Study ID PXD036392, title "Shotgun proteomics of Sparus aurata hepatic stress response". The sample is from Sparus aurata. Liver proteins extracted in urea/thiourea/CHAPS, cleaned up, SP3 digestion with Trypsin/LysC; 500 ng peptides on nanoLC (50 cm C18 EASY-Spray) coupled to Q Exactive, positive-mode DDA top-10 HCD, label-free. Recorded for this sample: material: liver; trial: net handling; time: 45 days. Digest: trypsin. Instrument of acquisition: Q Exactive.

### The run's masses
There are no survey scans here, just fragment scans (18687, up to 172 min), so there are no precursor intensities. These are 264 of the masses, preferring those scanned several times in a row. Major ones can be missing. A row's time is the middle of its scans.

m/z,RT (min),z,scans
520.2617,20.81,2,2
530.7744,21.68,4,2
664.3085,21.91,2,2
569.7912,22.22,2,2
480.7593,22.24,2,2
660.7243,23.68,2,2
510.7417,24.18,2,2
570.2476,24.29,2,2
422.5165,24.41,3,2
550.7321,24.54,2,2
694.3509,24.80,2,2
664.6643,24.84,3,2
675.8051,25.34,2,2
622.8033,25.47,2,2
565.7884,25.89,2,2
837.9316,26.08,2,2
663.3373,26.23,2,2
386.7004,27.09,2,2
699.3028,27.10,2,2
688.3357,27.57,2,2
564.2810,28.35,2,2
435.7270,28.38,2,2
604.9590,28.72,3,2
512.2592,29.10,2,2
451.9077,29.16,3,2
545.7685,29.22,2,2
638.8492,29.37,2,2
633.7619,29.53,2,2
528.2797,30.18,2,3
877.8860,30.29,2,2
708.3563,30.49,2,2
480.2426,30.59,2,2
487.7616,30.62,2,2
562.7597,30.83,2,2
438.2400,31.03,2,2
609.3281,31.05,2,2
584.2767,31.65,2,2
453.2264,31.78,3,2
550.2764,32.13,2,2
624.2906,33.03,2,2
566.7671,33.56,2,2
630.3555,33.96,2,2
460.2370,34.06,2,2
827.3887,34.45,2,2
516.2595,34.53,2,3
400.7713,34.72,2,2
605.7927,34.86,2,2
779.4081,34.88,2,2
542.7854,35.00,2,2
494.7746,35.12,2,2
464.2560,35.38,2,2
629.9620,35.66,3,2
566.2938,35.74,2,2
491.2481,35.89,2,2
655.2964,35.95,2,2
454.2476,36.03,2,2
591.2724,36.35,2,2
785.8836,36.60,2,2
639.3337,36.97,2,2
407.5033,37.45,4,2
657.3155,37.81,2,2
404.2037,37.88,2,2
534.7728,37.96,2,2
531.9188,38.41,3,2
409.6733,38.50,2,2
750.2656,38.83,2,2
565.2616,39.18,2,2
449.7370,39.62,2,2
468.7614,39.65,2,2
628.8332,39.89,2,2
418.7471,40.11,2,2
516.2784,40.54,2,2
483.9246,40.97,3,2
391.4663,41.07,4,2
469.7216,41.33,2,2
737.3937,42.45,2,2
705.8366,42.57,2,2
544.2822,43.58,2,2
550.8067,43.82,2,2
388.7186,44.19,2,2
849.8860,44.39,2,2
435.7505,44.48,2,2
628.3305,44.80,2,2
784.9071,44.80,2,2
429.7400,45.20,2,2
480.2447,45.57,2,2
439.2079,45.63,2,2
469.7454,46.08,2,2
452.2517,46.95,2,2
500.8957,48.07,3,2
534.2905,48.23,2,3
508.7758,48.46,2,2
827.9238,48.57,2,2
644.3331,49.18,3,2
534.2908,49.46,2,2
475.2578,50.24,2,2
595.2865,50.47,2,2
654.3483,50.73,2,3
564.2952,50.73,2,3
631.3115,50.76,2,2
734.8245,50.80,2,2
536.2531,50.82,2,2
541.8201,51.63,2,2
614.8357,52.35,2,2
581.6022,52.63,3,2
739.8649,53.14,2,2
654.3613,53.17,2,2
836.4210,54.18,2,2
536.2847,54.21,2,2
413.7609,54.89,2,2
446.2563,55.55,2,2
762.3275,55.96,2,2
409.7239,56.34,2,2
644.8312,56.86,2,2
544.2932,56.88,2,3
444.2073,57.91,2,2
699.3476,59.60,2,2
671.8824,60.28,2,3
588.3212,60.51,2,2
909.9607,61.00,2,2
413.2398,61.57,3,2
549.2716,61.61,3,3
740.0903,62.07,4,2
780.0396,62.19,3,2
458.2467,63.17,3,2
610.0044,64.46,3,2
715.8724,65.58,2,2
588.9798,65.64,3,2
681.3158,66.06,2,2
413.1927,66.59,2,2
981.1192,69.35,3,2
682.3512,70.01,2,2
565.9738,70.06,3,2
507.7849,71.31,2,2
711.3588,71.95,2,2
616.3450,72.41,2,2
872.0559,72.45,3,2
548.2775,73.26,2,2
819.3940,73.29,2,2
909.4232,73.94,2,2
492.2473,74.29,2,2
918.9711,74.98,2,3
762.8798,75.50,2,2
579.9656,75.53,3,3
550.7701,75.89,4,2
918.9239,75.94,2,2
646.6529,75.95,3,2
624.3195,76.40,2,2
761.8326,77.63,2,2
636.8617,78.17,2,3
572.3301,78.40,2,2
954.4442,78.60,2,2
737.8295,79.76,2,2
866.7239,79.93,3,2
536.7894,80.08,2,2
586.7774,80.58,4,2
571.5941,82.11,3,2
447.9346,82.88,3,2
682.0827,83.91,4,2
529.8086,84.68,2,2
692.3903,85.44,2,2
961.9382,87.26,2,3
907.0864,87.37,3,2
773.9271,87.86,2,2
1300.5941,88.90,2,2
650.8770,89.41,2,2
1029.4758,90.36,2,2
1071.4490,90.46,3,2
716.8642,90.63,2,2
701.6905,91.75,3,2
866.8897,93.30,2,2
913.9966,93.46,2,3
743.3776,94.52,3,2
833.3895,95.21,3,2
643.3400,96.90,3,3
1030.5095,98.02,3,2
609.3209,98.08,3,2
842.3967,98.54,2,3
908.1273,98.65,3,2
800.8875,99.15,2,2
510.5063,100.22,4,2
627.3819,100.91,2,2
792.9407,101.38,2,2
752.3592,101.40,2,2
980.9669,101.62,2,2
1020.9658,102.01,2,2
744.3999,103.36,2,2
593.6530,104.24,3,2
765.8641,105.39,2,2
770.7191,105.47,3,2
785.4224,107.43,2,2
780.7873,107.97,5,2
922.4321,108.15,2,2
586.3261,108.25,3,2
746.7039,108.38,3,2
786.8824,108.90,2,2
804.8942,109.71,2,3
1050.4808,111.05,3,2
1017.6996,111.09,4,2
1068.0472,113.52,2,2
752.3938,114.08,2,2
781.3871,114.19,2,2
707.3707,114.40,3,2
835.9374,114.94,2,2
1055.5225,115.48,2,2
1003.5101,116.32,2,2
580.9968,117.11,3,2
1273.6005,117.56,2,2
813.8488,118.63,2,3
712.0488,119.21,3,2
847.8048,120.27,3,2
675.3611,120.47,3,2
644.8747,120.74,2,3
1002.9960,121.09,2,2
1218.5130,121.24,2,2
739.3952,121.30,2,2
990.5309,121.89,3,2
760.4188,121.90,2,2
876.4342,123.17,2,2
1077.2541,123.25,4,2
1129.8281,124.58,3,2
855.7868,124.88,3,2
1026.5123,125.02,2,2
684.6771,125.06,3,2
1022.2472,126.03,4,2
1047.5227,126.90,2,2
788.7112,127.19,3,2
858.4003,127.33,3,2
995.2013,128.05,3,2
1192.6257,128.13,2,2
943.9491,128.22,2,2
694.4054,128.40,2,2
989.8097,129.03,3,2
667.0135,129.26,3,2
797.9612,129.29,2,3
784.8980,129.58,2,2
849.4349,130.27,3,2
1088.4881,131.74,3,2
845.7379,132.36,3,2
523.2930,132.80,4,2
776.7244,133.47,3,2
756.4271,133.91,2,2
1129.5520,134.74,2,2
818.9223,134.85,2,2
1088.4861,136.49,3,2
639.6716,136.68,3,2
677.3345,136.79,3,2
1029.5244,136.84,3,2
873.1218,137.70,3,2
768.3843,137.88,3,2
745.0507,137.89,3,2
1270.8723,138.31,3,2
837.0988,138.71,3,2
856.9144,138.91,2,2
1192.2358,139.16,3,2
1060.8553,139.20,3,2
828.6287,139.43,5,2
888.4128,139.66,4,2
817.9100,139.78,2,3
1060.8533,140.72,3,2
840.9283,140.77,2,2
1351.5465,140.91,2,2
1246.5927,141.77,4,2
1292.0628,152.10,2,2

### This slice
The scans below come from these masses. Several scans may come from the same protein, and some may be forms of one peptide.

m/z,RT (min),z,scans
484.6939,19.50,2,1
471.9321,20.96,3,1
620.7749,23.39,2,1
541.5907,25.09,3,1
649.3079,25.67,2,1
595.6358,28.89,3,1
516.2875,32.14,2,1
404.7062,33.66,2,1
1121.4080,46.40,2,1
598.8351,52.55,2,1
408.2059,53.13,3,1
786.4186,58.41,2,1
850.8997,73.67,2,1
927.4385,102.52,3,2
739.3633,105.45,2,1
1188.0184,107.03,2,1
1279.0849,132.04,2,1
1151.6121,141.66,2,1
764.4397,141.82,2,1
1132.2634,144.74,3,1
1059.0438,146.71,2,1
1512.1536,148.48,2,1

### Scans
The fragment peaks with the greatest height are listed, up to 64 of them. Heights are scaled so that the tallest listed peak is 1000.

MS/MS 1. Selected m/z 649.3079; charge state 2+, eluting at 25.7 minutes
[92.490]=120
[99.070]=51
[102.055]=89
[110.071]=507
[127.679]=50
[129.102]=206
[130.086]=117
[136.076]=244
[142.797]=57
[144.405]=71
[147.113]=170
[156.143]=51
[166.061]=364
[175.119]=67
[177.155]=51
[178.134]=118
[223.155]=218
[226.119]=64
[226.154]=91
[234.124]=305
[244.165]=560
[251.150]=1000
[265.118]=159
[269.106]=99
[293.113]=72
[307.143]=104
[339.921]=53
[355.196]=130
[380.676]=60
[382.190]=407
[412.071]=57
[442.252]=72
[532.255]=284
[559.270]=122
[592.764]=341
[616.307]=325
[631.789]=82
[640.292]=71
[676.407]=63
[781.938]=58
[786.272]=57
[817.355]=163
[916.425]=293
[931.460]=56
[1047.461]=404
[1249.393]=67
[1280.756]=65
Candidate: LHMVEEGEEPK
Estimated confidence: confident
Could also be: -
Peak labels: imm. E 102.055, imm. H 110.071, y1-H2O 129.102, y1-NH3 130.086, y1 147.113, a2 223.155, y2-H2O 226.154, y2 244.165, b2 251.150, internal-HM 269.106, y3-H2O 355.196, b3 382.190, y5 559.270, y10++ 592.764, y7 817.355, y8 916.425, y9 1047.461

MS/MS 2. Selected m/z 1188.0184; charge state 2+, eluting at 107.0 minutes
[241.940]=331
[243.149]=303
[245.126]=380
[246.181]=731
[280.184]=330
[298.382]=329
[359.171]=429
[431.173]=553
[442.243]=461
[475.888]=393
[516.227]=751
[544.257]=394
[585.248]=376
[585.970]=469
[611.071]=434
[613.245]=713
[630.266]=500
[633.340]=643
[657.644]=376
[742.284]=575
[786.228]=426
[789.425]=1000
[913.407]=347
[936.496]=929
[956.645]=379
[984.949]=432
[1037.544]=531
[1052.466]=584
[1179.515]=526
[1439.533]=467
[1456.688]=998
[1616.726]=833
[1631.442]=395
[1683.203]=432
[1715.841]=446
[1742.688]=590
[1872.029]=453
Candidate: C[Pyro-carbamidomethyl]KPFNEC[Carbamidomethyl]GTC[Carbamidomethyl]TTFGVC[Carbamidomethyl]NIVK
Estimated confidence: leaning
Could also be: -
Peak labels: internal-PF 245.126, y2 246.181, internal-PFN 359.171, internal-GVC[Carbamidomethyl]N 431.173, b4 516.227, b5-NH3 613.245, b5 630.266, y5 633.340, b6-NH3 742.284, y7 789.425, y8 936.496, y9 1037.544, y18++ 1052.466, precursor-NH3++ 1179.515, b12 1439.533, y13 1456.688, y14 1616.726, b15 1742.688

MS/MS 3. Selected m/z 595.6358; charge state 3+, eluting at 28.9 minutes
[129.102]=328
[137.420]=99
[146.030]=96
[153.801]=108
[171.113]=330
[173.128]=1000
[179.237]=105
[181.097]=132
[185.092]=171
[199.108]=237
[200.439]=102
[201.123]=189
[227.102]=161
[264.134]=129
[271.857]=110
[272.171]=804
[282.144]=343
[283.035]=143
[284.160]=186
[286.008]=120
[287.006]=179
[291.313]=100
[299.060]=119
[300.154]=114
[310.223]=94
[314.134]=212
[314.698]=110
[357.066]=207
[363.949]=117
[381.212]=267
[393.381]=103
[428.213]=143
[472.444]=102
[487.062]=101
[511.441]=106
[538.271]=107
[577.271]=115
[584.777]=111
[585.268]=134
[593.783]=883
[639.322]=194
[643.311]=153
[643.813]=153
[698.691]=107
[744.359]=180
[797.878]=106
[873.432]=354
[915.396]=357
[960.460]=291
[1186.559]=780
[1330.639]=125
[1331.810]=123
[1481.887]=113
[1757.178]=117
Candidate: SLPTTVPESPHTHEPR
Estimated confidence: confident
Could also be: -
Peak labels: internal-PT-CO 171.113, a2 173.128, internal-PT-H2O 181.097, internal-SP 185.092, internal-PT 199.108, b2 201.123, internal-PE 227.102, y2 272.171, internal-PTT-H2O 282.144, internal-PTT 300.154, internal-PES 314.134, b4-H2O 381.212, y7-H2O++ 428.213, y4 538.271, y10-H2O++ 584.777, y10-NH3++ 585.268, y10++ 593.783, y5 639.322, y11++ 643.311, y11++ 13C 643.813, y13++ 744.359, y7 873.432, y8 960.460, y10 1186.559

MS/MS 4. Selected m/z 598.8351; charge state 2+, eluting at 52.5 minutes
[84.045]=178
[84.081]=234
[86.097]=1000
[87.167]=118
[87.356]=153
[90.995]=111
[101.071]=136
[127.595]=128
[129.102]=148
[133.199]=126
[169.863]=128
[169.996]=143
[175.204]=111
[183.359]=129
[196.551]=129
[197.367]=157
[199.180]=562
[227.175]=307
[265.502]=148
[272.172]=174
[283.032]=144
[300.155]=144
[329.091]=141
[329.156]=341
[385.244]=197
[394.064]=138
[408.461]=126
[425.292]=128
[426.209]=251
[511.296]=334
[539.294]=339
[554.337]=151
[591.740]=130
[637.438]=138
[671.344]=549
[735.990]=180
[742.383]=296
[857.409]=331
Candidate: LILDAPSSQPR
Estimated confidence: confident
Could also be: -
Peak labels: imm. Q-NH3 84.045, imm. L/I 86.097, imm. Q 101.071, a2 199.180, b2 227.175, y2 272.172, internal-LDA 300.155, y6 671.344, y7 742.383, y8 857.409

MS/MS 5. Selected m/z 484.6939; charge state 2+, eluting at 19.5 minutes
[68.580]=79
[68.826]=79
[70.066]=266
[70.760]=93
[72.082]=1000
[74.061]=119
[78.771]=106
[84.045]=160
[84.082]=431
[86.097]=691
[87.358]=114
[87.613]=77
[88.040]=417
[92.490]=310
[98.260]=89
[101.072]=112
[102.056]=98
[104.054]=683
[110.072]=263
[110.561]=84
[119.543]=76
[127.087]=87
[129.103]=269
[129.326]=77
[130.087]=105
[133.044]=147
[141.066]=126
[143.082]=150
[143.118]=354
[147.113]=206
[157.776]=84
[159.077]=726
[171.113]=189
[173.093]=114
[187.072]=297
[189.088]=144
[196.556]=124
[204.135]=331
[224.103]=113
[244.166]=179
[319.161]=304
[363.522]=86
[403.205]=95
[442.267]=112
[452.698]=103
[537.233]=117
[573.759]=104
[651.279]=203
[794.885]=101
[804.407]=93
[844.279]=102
Candidate: no confident match

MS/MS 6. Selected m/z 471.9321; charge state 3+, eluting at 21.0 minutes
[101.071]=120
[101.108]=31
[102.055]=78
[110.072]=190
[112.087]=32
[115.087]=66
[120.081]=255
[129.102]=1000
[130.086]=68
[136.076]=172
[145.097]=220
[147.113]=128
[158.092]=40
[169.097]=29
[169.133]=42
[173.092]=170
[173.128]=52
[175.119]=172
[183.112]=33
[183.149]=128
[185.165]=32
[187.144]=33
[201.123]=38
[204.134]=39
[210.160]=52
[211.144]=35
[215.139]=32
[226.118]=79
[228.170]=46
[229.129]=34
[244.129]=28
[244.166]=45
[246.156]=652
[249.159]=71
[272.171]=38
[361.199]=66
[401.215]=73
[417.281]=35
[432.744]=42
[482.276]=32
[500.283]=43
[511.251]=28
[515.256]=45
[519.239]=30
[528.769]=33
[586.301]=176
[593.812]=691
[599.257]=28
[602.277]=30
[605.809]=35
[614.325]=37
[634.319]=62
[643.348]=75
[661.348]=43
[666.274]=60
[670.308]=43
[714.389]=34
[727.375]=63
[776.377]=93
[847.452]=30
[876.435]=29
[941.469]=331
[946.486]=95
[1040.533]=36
Candidate: KVPGRVSTEVDAR
Estimated confidence: fairly confident
Could also be: -
Peak labels: a1 101.108, imm. E 102.055, imm. R-NH3 112.087, y1-NH3 158.092, y1 175.119, b4-NH3++ 183.112, b2-H2O 210.160, b2-NH3 211.144, b2 228.170, y2-NH3 229.129, y2 246.156, y11++ 593.812, y12++ 643.348, y8 876.435

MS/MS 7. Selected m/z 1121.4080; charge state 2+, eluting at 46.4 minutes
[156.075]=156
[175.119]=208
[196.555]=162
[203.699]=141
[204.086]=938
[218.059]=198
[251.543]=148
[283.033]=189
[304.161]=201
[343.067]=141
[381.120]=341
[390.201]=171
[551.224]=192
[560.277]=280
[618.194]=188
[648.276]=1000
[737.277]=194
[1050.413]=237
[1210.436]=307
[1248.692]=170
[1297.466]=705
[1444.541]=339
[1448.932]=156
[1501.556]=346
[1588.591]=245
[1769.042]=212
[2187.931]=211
Candidate: C[Carbamidomethyl]GYGTDSGFSC[Carbamidomethyl]QC[Carbamidomethyl]NPSC[Carbamidomethyl]ER
Estimated confidence: confident
Could also be: -
Peak labels: y1 175.119, b2 218.059, y2 304.161, b3 381.120, y4 551.224, y5 648.276, y8 1050.413, y9 1210.436, y10 1297.466, y11 1444.541, y12 1501.556, y13 1588.591

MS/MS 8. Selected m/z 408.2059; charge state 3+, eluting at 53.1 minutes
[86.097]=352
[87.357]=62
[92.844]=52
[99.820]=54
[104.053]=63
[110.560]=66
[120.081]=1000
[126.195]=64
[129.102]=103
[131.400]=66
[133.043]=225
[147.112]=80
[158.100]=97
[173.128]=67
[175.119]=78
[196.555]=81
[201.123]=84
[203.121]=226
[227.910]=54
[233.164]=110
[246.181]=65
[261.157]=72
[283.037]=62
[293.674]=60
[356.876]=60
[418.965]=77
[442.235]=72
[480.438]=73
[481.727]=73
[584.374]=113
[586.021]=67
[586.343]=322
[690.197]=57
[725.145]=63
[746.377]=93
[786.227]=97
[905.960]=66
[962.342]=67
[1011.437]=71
Candidate: FLSEC[Carbamidomethyl]PWKR
Estimated confidence: fairly confident
Could also be: -
Peak labels: imm. L/I 86.097, imm. F 120.081, imm. C(cam) 133.043, internal-LS-CO 173.128, y1 175.119, internal-LS 201.123, a2 233.164, b2 261.157, y4++ 293.674, y7++ 481.727, y4 586.343, y5 746.377

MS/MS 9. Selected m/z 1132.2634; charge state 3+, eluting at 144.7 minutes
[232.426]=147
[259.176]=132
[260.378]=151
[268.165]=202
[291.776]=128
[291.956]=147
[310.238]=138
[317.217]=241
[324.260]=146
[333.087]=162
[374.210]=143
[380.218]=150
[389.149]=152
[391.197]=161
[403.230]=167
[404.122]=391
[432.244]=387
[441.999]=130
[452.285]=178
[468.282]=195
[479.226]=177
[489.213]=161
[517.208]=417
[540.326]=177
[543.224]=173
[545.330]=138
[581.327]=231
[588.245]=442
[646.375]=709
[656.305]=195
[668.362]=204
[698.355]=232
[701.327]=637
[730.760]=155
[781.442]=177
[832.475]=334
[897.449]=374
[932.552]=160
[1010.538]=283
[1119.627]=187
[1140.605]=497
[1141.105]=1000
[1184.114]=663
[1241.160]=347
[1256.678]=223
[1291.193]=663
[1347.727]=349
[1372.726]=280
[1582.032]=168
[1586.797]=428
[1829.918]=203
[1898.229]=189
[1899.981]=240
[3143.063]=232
Candidate: ALAGC[Carbamidomethyl]DLLTISPGLLAELSQDHSTVSVTLDVAK
Estimated confidence: fairly confident
Could also be: -
Peak labels: internal-PGL 268.165, y3 317.217, internal-GC[Carbamidomethyl]D 333.087, internal-C[Carbamidomethyl]DL 389.149, internal-AGC[Carbamidomethyl]D 404.122, y4 432.244, internal-PGLLA 452.285, y5 545.330, internal-PGLLAE 581.327, b6 588.245, y6 646.375, b7 701.327, y8 832.475, b9-H2O 897.449, b10-H2O 1010.538, y11 1119.627, y22++ 1140.605, y22++ 13C 1141.105, y23++ 1184.114, y12 1256.678, y25++ 1291.193, y26++ 1347.727, y15 1586.797

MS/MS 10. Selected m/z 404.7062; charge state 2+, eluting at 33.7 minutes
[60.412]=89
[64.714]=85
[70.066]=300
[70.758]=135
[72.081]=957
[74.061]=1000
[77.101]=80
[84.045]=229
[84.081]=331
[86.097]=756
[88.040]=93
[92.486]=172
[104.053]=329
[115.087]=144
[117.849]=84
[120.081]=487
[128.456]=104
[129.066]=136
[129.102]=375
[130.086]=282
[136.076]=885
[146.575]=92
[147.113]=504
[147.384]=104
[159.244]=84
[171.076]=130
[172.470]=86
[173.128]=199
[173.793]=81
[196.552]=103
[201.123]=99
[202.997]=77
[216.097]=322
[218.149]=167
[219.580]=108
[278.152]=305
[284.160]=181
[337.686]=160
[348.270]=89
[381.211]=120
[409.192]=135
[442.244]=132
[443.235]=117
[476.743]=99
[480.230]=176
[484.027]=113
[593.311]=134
Candidate: TNLAMMK
Estimated confidence: fairly confident
Could also be: -
Peak labels: a1 74.061, imm. K-NH3 84.081, imm. L/I 86.097, imm. M 104.053, y1-H2O 129.102, y1-NH3 130.086, y1 147.113, b2 216.097, y2 278.152, y3 409.192, y4 480.230, y5 593.311

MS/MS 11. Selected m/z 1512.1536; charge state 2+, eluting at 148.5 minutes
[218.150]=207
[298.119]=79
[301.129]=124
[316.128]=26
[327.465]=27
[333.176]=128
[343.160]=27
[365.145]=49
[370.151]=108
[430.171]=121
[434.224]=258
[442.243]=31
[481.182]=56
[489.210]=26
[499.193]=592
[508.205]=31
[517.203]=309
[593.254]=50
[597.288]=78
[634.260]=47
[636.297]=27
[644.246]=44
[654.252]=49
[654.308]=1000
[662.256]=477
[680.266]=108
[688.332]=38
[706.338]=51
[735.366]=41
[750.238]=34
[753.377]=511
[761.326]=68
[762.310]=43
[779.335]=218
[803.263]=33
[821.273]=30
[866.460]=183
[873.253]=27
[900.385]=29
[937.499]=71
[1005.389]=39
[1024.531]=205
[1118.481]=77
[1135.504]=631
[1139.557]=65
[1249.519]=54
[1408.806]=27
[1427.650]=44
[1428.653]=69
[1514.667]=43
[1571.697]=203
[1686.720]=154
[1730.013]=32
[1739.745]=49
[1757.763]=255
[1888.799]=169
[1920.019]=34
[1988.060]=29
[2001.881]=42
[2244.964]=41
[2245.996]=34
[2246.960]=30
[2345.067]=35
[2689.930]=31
Candidate: [Acetyl]-SWNSYVENLMADGSC[Carbamidomethyl]QDSAIVGYTDAK
Estimated confidence: confident
Could also be: -
Peak labels: y2 218.150, b2-H2O 298.119, internal-WN 301.129, b2 316.128, y3 333.176, internal-VEN 343.160, internal-NSY 365.145, b3 430.171, y4 434.224, a4 489.210, b4-H2O 499.193, b4 517.203, y5 597.288, y6-H2O 636.297, y6 654.308, b5-H2O 662.256, b5 680.266, y7-H2O 735.366, y7 753.377, b6-H2O 761.326, b6-NH3 762.310, b6 779.335, y8 866.460, y9 937.499, b8-NH3 1005.389, y10 1024.531, b9-NH3 1118.481, b9 1135.504, y11 1139.557, b10-NH3 1249.519, y13 1427.650, y13 13C 1428.653, y14 1514.667, y15 1571.697, y16 1686.720, y17-H2O 1739.745, y17 1757.763, y18 1888.799, y19 2001.881, y21 2244.964

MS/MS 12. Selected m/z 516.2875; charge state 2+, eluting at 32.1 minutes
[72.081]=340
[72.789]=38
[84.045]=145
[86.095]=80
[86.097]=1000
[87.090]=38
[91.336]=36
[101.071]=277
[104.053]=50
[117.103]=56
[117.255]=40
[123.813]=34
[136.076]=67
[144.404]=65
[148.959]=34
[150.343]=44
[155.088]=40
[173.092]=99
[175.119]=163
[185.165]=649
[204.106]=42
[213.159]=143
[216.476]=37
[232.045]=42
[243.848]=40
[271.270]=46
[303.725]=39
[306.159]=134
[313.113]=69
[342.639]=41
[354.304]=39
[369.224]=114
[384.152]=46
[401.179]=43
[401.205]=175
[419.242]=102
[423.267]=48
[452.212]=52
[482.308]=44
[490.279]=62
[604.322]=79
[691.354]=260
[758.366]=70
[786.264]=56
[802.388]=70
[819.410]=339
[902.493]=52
Candidate: IVQSNAIMR
Estimated confidence: confident
Could also be: -
Peak labels: imm. V 72.081, imm. Q-NH3 84.045, imm. L/I 86.097, imm. Q 101.071, imm. M 104.053, y1 175.119, a2 185.165, b2 213.159, y2 306.159, internal-QSNA 401.179, y7-H2O++ 401.205, y3 419.242, y4 490.279, y5 604.322, y6 691.354, y7-NH3 802.388, y7 819.410

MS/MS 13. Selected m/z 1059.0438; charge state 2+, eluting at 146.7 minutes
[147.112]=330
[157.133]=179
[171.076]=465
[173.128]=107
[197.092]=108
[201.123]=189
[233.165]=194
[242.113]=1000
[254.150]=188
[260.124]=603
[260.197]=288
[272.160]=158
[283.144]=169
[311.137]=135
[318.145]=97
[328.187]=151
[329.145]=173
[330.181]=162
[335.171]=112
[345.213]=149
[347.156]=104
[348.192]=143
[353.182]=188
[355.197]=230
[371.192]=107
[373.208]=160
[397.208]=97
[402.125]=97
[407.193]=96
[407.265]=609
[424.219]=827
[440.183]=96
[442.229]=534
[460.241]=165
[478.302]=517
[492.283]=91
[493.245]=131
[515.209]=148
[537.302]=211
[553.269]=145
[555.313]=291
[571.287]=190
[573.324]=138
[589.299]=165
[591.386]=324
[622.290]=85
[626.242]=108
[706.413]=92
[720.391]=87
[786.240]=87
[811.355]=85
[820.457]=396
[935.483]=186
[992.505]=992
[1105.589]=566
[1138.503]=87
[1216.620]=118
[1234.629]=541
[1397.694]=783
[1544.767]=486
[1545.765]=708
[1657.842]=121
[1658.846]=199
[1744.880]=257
Candidate: STAISLFYELGDNDLAFIK
Estimated confidence: confident
Could also be: -
Peak labels: y1 147.112, b2-H2O 171.076, internal-IS-CO 173.128, internal-IS 201.123, b3-H2O 242.113, internal-AIS-H2O 254.150, b3 260.124, y2 260.197, internal-AIS 272.160, internal-FY-CO 283.144, internal-FY 311.137, internal-SLF-H2O 330.181, a4 345.213, internal-SLF 348.192, b4-H2O 355.197, b4 373.208, internal-GDND 402.125, y3 407.265, internal-FYE 440.183, b5-H2O 442.229, b5 460.241, y4 478.302, internal-LFYE 553.269, b6-H2O 555.313, b6 573.324, y5 591.386, y6 706.413, b7 720.391, y7 820.457, y8 935.483, y9 992.505, y10 1105.589, y11-H2O 1216.620, y11 1234.629, y12 1397.694, y13 1544.767, y13 13C 1545.765, y14 1657.842, y14 13C 1658.846, y15 1744.880

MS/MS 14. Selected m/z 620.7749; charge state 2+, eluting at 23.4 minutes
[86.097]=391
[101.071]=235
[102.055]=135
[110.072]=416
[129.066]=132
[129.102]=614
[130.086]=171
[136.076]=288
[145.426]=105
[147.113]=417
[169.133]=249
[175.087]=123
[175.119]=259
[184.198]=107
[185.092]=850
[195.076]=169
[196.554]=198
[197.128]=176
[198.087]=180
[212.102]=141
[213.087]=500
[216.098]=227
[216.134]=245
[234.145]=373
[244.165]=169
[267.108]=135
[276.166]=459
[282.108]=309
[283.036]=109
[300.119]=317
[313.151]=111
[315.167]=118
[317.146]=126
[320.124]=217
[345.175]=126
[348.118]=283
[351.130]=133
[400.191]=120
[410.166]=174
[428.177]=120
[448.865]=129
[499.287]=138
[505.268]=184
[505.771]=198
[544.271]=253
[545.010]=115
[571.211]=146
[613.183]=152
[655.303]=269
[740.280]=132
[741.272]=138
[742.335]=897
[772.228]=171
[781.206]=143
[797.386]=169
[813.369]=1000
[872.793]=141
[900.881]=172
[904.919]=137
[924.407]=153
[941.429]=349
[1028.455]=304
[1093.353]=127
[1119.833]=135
Candidate: DPSQASSYETR
Estimated confidence: confident
Could also be: -
Peak labels: imm. Q 101.071, imm. E 102.055, imm. Y 136.076, y1 175.119, a2 185.092, b2-H2O 195.076, internal-SQ-H2O 198.087, b2 213.087, internal-SQ 216.098, y2 276.166, b3-H2O 282.108, b3 300.119, internal-PSQ 313.151, b4-H2O 410.166, b4 428.177, y5 655.303, y6 742.335, y7 813.369, y8-NH3 924.407, y8 941.429, y9 1028.455

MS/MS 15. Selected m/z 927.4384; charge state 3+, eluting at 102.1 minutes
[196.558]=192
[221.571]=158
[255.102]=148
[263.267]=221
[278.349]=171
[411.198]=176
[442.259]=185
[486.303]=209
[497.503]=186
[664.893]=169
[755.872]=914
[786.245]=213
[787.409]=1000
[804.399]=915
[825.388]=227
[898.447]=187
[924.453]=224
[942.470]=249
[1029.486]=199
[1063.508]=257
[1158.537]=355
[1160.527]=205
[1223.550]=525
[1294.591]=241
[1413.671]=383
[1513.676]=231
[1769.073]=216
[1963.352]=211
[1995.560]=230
Candidate: AYHEQLTVSEITNAC[Carbamidomethyl]FEPANQMVK
Estimated confidence: fairly confident
Could also be: -
Peak labels: internal-PANQ 411.198, y7 787.409, b7-H2O 825.388, y8-H2O 898.447, b8-H2O 924.453, b8 942.470, b9 1029.486, y9 1063.508, b10 1158.537, y10 1223.550, y11 1294.591

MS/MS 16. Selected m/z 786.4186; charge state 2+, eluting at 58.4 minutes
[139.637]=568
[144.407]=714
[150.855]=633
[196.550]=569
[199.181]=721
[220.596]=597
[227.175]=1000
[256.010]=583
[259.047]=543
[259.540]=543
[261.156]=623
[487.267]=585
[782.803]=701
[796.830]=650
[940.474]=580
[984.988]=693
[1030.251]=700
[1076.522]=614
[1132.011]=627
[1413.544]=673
Candidate: LLLEYTGTKYENK
Estimated confidence: fairly confident
Could also be: -
Peak labels: a2 199.181, b2 227.175, y2 261.156, y8 940.474

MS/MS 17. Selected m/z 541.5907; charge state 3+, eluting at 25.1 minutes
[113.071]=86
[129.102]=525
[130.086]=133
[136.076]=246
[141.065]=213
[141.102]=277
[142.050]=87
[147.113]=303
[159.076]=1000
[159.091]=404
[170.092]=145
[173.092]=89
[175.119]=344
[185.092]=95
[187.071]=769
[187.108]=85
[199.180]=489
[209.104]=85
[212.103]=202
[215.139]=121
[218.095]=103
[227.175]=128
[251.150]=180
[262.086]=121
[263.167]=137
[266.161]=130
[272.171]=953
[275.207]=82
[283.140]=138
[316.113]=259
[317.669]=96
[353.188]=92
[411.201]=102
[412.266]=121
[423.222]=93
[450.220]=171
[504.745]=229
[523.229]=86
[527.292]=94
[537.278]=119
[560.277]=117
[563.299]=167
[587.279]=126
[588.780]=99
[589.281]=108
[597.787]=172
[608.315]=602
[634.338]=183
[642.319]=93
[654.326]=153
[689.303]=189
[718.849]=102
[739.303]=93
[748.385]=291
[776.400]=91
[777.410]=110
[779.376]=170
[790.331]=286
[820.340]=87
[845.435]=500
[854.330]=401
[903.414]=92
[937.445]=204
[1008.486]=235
Candidate: DAELWASAHDDHKK
Estimated confidence: confident
Could also be: -
Peak labels: y1-H2O 129.102, y1-NH3 130.086, y1 147.113, a2 159.076, imm. W 159.091, b2 187.071, y2 275.207, b3 316.113, y3 412.266, y9++ 504.745, y4 527.292, y10-H2O++ 588.780, y10-H2O++ 13C 589.281, y10++ 597.787, y5 642.319, y11++ 654.326, y12++ 718.849, y6 779.376, y8 937.445, y9 1008.486
Likely interfering peptide: LHQSAAPAPNALSTDK (3+), giving b2 251.150, y4 450.220, b5 537.278, y5 563.299, b6 608.315, y6 634.338, y7 748.385, b8 776.400, y8 845.435

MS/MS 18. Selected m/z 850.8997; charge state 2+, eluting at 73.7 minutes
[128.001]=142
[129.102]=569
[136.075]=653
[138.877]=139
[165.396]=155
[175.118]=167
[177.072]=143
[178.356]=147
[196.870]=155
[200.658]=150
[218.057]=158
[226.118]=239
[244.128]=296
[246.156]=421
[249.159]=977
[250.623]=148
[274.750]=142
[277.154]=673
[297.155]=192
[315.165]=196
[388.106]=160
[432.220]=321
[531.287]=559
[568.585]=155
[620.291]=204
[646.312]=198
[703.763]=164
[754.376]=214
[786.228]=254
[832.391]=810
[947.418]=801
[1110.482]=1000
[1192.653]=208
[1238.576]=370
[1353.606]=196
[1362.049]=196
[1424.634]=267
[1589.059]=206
Candidate: YLADKYDWDVGEAR
Estimated confidence: confident
Could also be: -
Peak labels: imm. Y 136.075, y1 175.118, internal-DK 244.128, y2 246.156, a2 249.159, b2 277.154, internal-ADK 315.165, y4 432.220, y5 531.287, y6 646.312, b6 754.376, y7 832.391, y8 947.418, y9 1110.482, y10 1238.576, y11 1353.606, y12 1424.634

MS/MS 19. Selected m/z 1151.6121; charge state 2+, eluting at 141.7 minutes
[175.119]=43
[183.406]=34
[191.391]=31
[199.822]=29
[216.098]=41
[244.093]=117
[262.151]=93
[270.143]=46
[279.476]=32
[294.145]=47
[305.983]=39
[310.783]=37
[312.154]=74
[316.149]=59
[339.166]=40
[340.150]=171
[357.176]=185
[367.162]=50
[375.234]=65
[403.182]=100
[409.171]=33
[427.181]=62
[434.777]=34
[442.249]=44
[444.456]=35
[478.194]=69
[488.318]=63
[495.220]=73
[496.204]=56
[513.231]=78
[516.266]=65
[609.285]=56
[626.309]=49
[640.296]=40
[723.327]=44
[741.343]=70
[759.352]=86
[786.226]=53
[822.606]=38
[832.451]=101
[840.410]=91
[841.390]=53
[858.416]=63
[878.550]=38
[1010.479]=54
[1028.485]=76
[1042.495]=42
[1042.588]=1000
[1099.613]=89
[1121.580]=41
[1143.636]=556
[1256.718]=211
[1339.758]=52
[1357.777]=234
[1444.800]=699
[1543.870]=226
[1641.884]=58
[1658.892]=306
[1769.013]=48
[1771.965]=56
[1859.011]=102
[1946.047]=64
Candidate: QDLSSLDVSTLTPLSQEIISR
Estimated confidence: confident
Could also be: -
Peak labels: y1 175.119, a2 216.098, b2 244.093, y2 262.151, internal-DLS 316.149, b3-H2O 339.166, b3-NH3 340.150, b3 357.176, y3 375.234, internal-DLSS 403.182, b4-NH3 427.181, y4 488.318, b5-H2O 513.231, b6-H2O 626.309, b7-H2O 741.343, b7 759.352, y7 832.451, b8-H2O 840.410, b8-NH3 841.390, b8 858.416, b10-H2O 1028.485, y9 1042.588, y10 1143.636, y11 1256.718, y12-H2O 1339.758, y12 1357.777, y13 1444.800, y14 1543.870, y15 1658.892, y16 1771.965, y17 1859.011, y18 1946.047

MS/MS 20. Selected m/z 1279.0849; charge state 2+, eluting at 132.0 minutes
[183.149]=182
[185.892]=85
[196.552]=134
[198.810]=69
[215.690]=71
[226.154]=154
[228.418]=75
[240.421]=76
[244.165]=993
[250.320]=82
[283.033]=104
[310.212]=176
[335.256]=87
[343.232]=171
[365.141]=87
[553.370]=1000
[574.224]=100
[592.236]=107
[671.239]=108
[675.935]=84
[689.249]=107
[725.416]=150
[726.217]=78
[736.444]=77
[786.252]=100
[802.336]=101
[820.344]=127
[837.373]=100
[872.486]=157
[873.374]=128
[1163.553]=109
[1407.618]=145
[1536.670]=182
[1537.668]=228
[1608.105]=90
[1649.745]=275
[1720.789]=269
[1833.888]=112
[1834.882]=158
Candidate: GGSGSTYNLALEEDC[Carbamidomethyl]MFGDPIVPK
Estimated confidence: fairly confident
Could also be: -
Peak labels: y2-H2O 226.154, y2 244.165, internal-PIV 310.212, y3 343.232, y5 553.370, b7-H2O 592.236, y7 725.416, b9-NH3 820.344, b9 837.373, y8 872.486, y10 1163.553, y12 1407.618, y13 1536.670, y13 13C 1537.668, y14 1649.745, y15 1720.789, y16 1833.888, y16 13C 1834.882

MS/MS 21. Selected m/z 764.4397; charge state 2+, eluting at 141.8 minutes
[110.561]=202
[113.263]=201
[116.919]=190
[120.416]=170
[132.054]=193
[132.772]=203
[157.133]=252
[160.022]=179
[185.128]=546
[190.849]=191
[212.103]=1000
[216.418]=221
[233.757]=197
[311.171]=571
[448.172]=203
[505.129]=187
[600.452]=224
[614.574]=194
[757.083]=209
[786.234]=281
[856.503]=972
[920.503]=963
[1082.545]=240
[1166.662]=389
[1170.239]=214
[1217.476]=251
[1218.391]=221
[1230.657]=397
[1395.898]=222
Candidate: ALIPNVPFQM[Oxidation]LLR
Estimated confidence: fairly confident
Could also be: -
Peak labels: a2 157.133, b2 185.128, internal-PNV 311.171, y7-CH4SO 856.503, y7 920.503, y10-CH4SO 1166.662, y10 1230.657

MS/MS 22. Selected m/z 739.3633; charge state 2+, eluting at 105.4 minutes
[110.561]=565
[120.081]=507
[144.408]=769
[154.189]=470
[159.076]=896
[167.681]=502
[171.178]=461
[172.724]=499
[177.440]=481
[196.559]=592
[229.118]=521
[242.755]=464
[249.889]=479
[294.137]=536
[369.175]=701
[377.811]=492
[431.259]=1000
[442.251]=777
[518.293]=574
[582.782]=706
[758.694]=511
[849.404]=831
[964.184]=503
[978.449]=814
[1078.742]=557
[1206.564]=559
Candidate: SAIDLEEMASGLNK
Estimated confidence: fairly confident
Could also be: -
Peak labels: b2 159.076, b4-H2O 369.175, y4 431.259, y5 518.293, y8 849.404, y9 978.449, y11 1206.564

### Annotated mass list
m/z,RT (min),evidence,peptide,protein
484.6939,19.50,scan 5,unassigned,-
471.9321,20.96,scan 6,KVPGRVSTEVDAR,TALDO1
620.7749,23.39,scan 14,DPSQASSYETR,PFAS
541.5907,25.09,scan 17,DAELWASAHDDHKK,Saxitoxin and tetrodotoxin-binding protein 1-like (A0A671UWA6)
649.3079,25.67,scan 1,LHMVEEGEEPK,scinlb
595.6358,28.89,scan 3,SLPTTVPESPHTHEPR,larp1b
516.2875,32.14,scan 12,IVQSNAIMR,GSTM3
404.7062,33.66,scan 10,TNLAMMK,-
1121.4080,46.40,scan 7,C[Carbamidomethyl]GYGTDSGFSC[Carbamidomethyl]QC[Carbamidomethyl]NPSC[Carbamidomethyl]ER,ENDOU
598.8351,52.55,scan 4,LILDAPSSQPR,PLXNB2
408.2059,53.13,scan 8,FLSEC[Carbamidomethyl]PWKR,Pyruvate carboxylase (A0A671YZ76)
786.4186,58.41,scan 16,LLLEYTGTKYENK,GSTM3
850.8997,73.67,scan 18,YLADKYDWDVGEAR,EEF2
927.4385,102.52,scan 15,AYHEQLTVSEITNAC[Carbamidomethyl]FEPANQMVK,Tubulin alpha chain (A0A671V2Y1)
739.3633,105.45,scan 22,SAIDLEEMASGLNK,SRP54
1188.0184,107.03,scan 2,C[Pyro-carbamidomethyl]KPFNEC[Carbamidomethyl]GTC[Carbamidomethyl]TTFGVC[Carbamidomethyl]NIVK (uncertain),"CTSZ, if the peptide is right"
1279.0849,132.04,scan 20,GGSGSTYNLALEEDC[Carbamidomethyl]MFGDPIVPK,CTSZ
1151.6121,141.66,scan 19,QDLSSLDVSTLTPLSQEIISR,EIF2S3B
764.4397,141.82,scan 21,ALIPNVPFQM[Oxidation]LLR,Pyruvate carboxylase (A0A671YZ76)
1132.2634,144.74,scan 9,ALAGC[Carbamidomethyl]DLLTISPGLLAELSQDHSTVSVTLDVAK,TALDO1
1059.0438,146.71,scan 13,STAISLFYELGDNDLAFIK,EEF2
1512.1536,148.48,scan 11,[Acetyl]-SWNSYVENLMADGSC[Carbamidomethyl]QDSAIVGYTDAK,pfn2

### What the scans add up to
- Scans 6 and 9: 2 peptides of Transaldolase (TALDO1, A0A671TRA6). These scans cover residues 99-111 and 247-279 of its 339 residues.
- Scans 8 and 21: 2 peptides of Pyruvate carboxylase (PC, A0A671YZ76). These scans cover residues 625-633 and 639-651 of its 1186 residues.
- Scans 12 and 16: 2 peptides of glutathione transferase (GSTM3, A0A671TME4). These scans cover residues 19-31 and 70-78 of its 219 residues.
- Scans 13 and 18: 2 peptides of Elongation factor 2 (EEF2, A0A671UK57). These scans cover residues 74-92 and 636-649 of its 860 residues.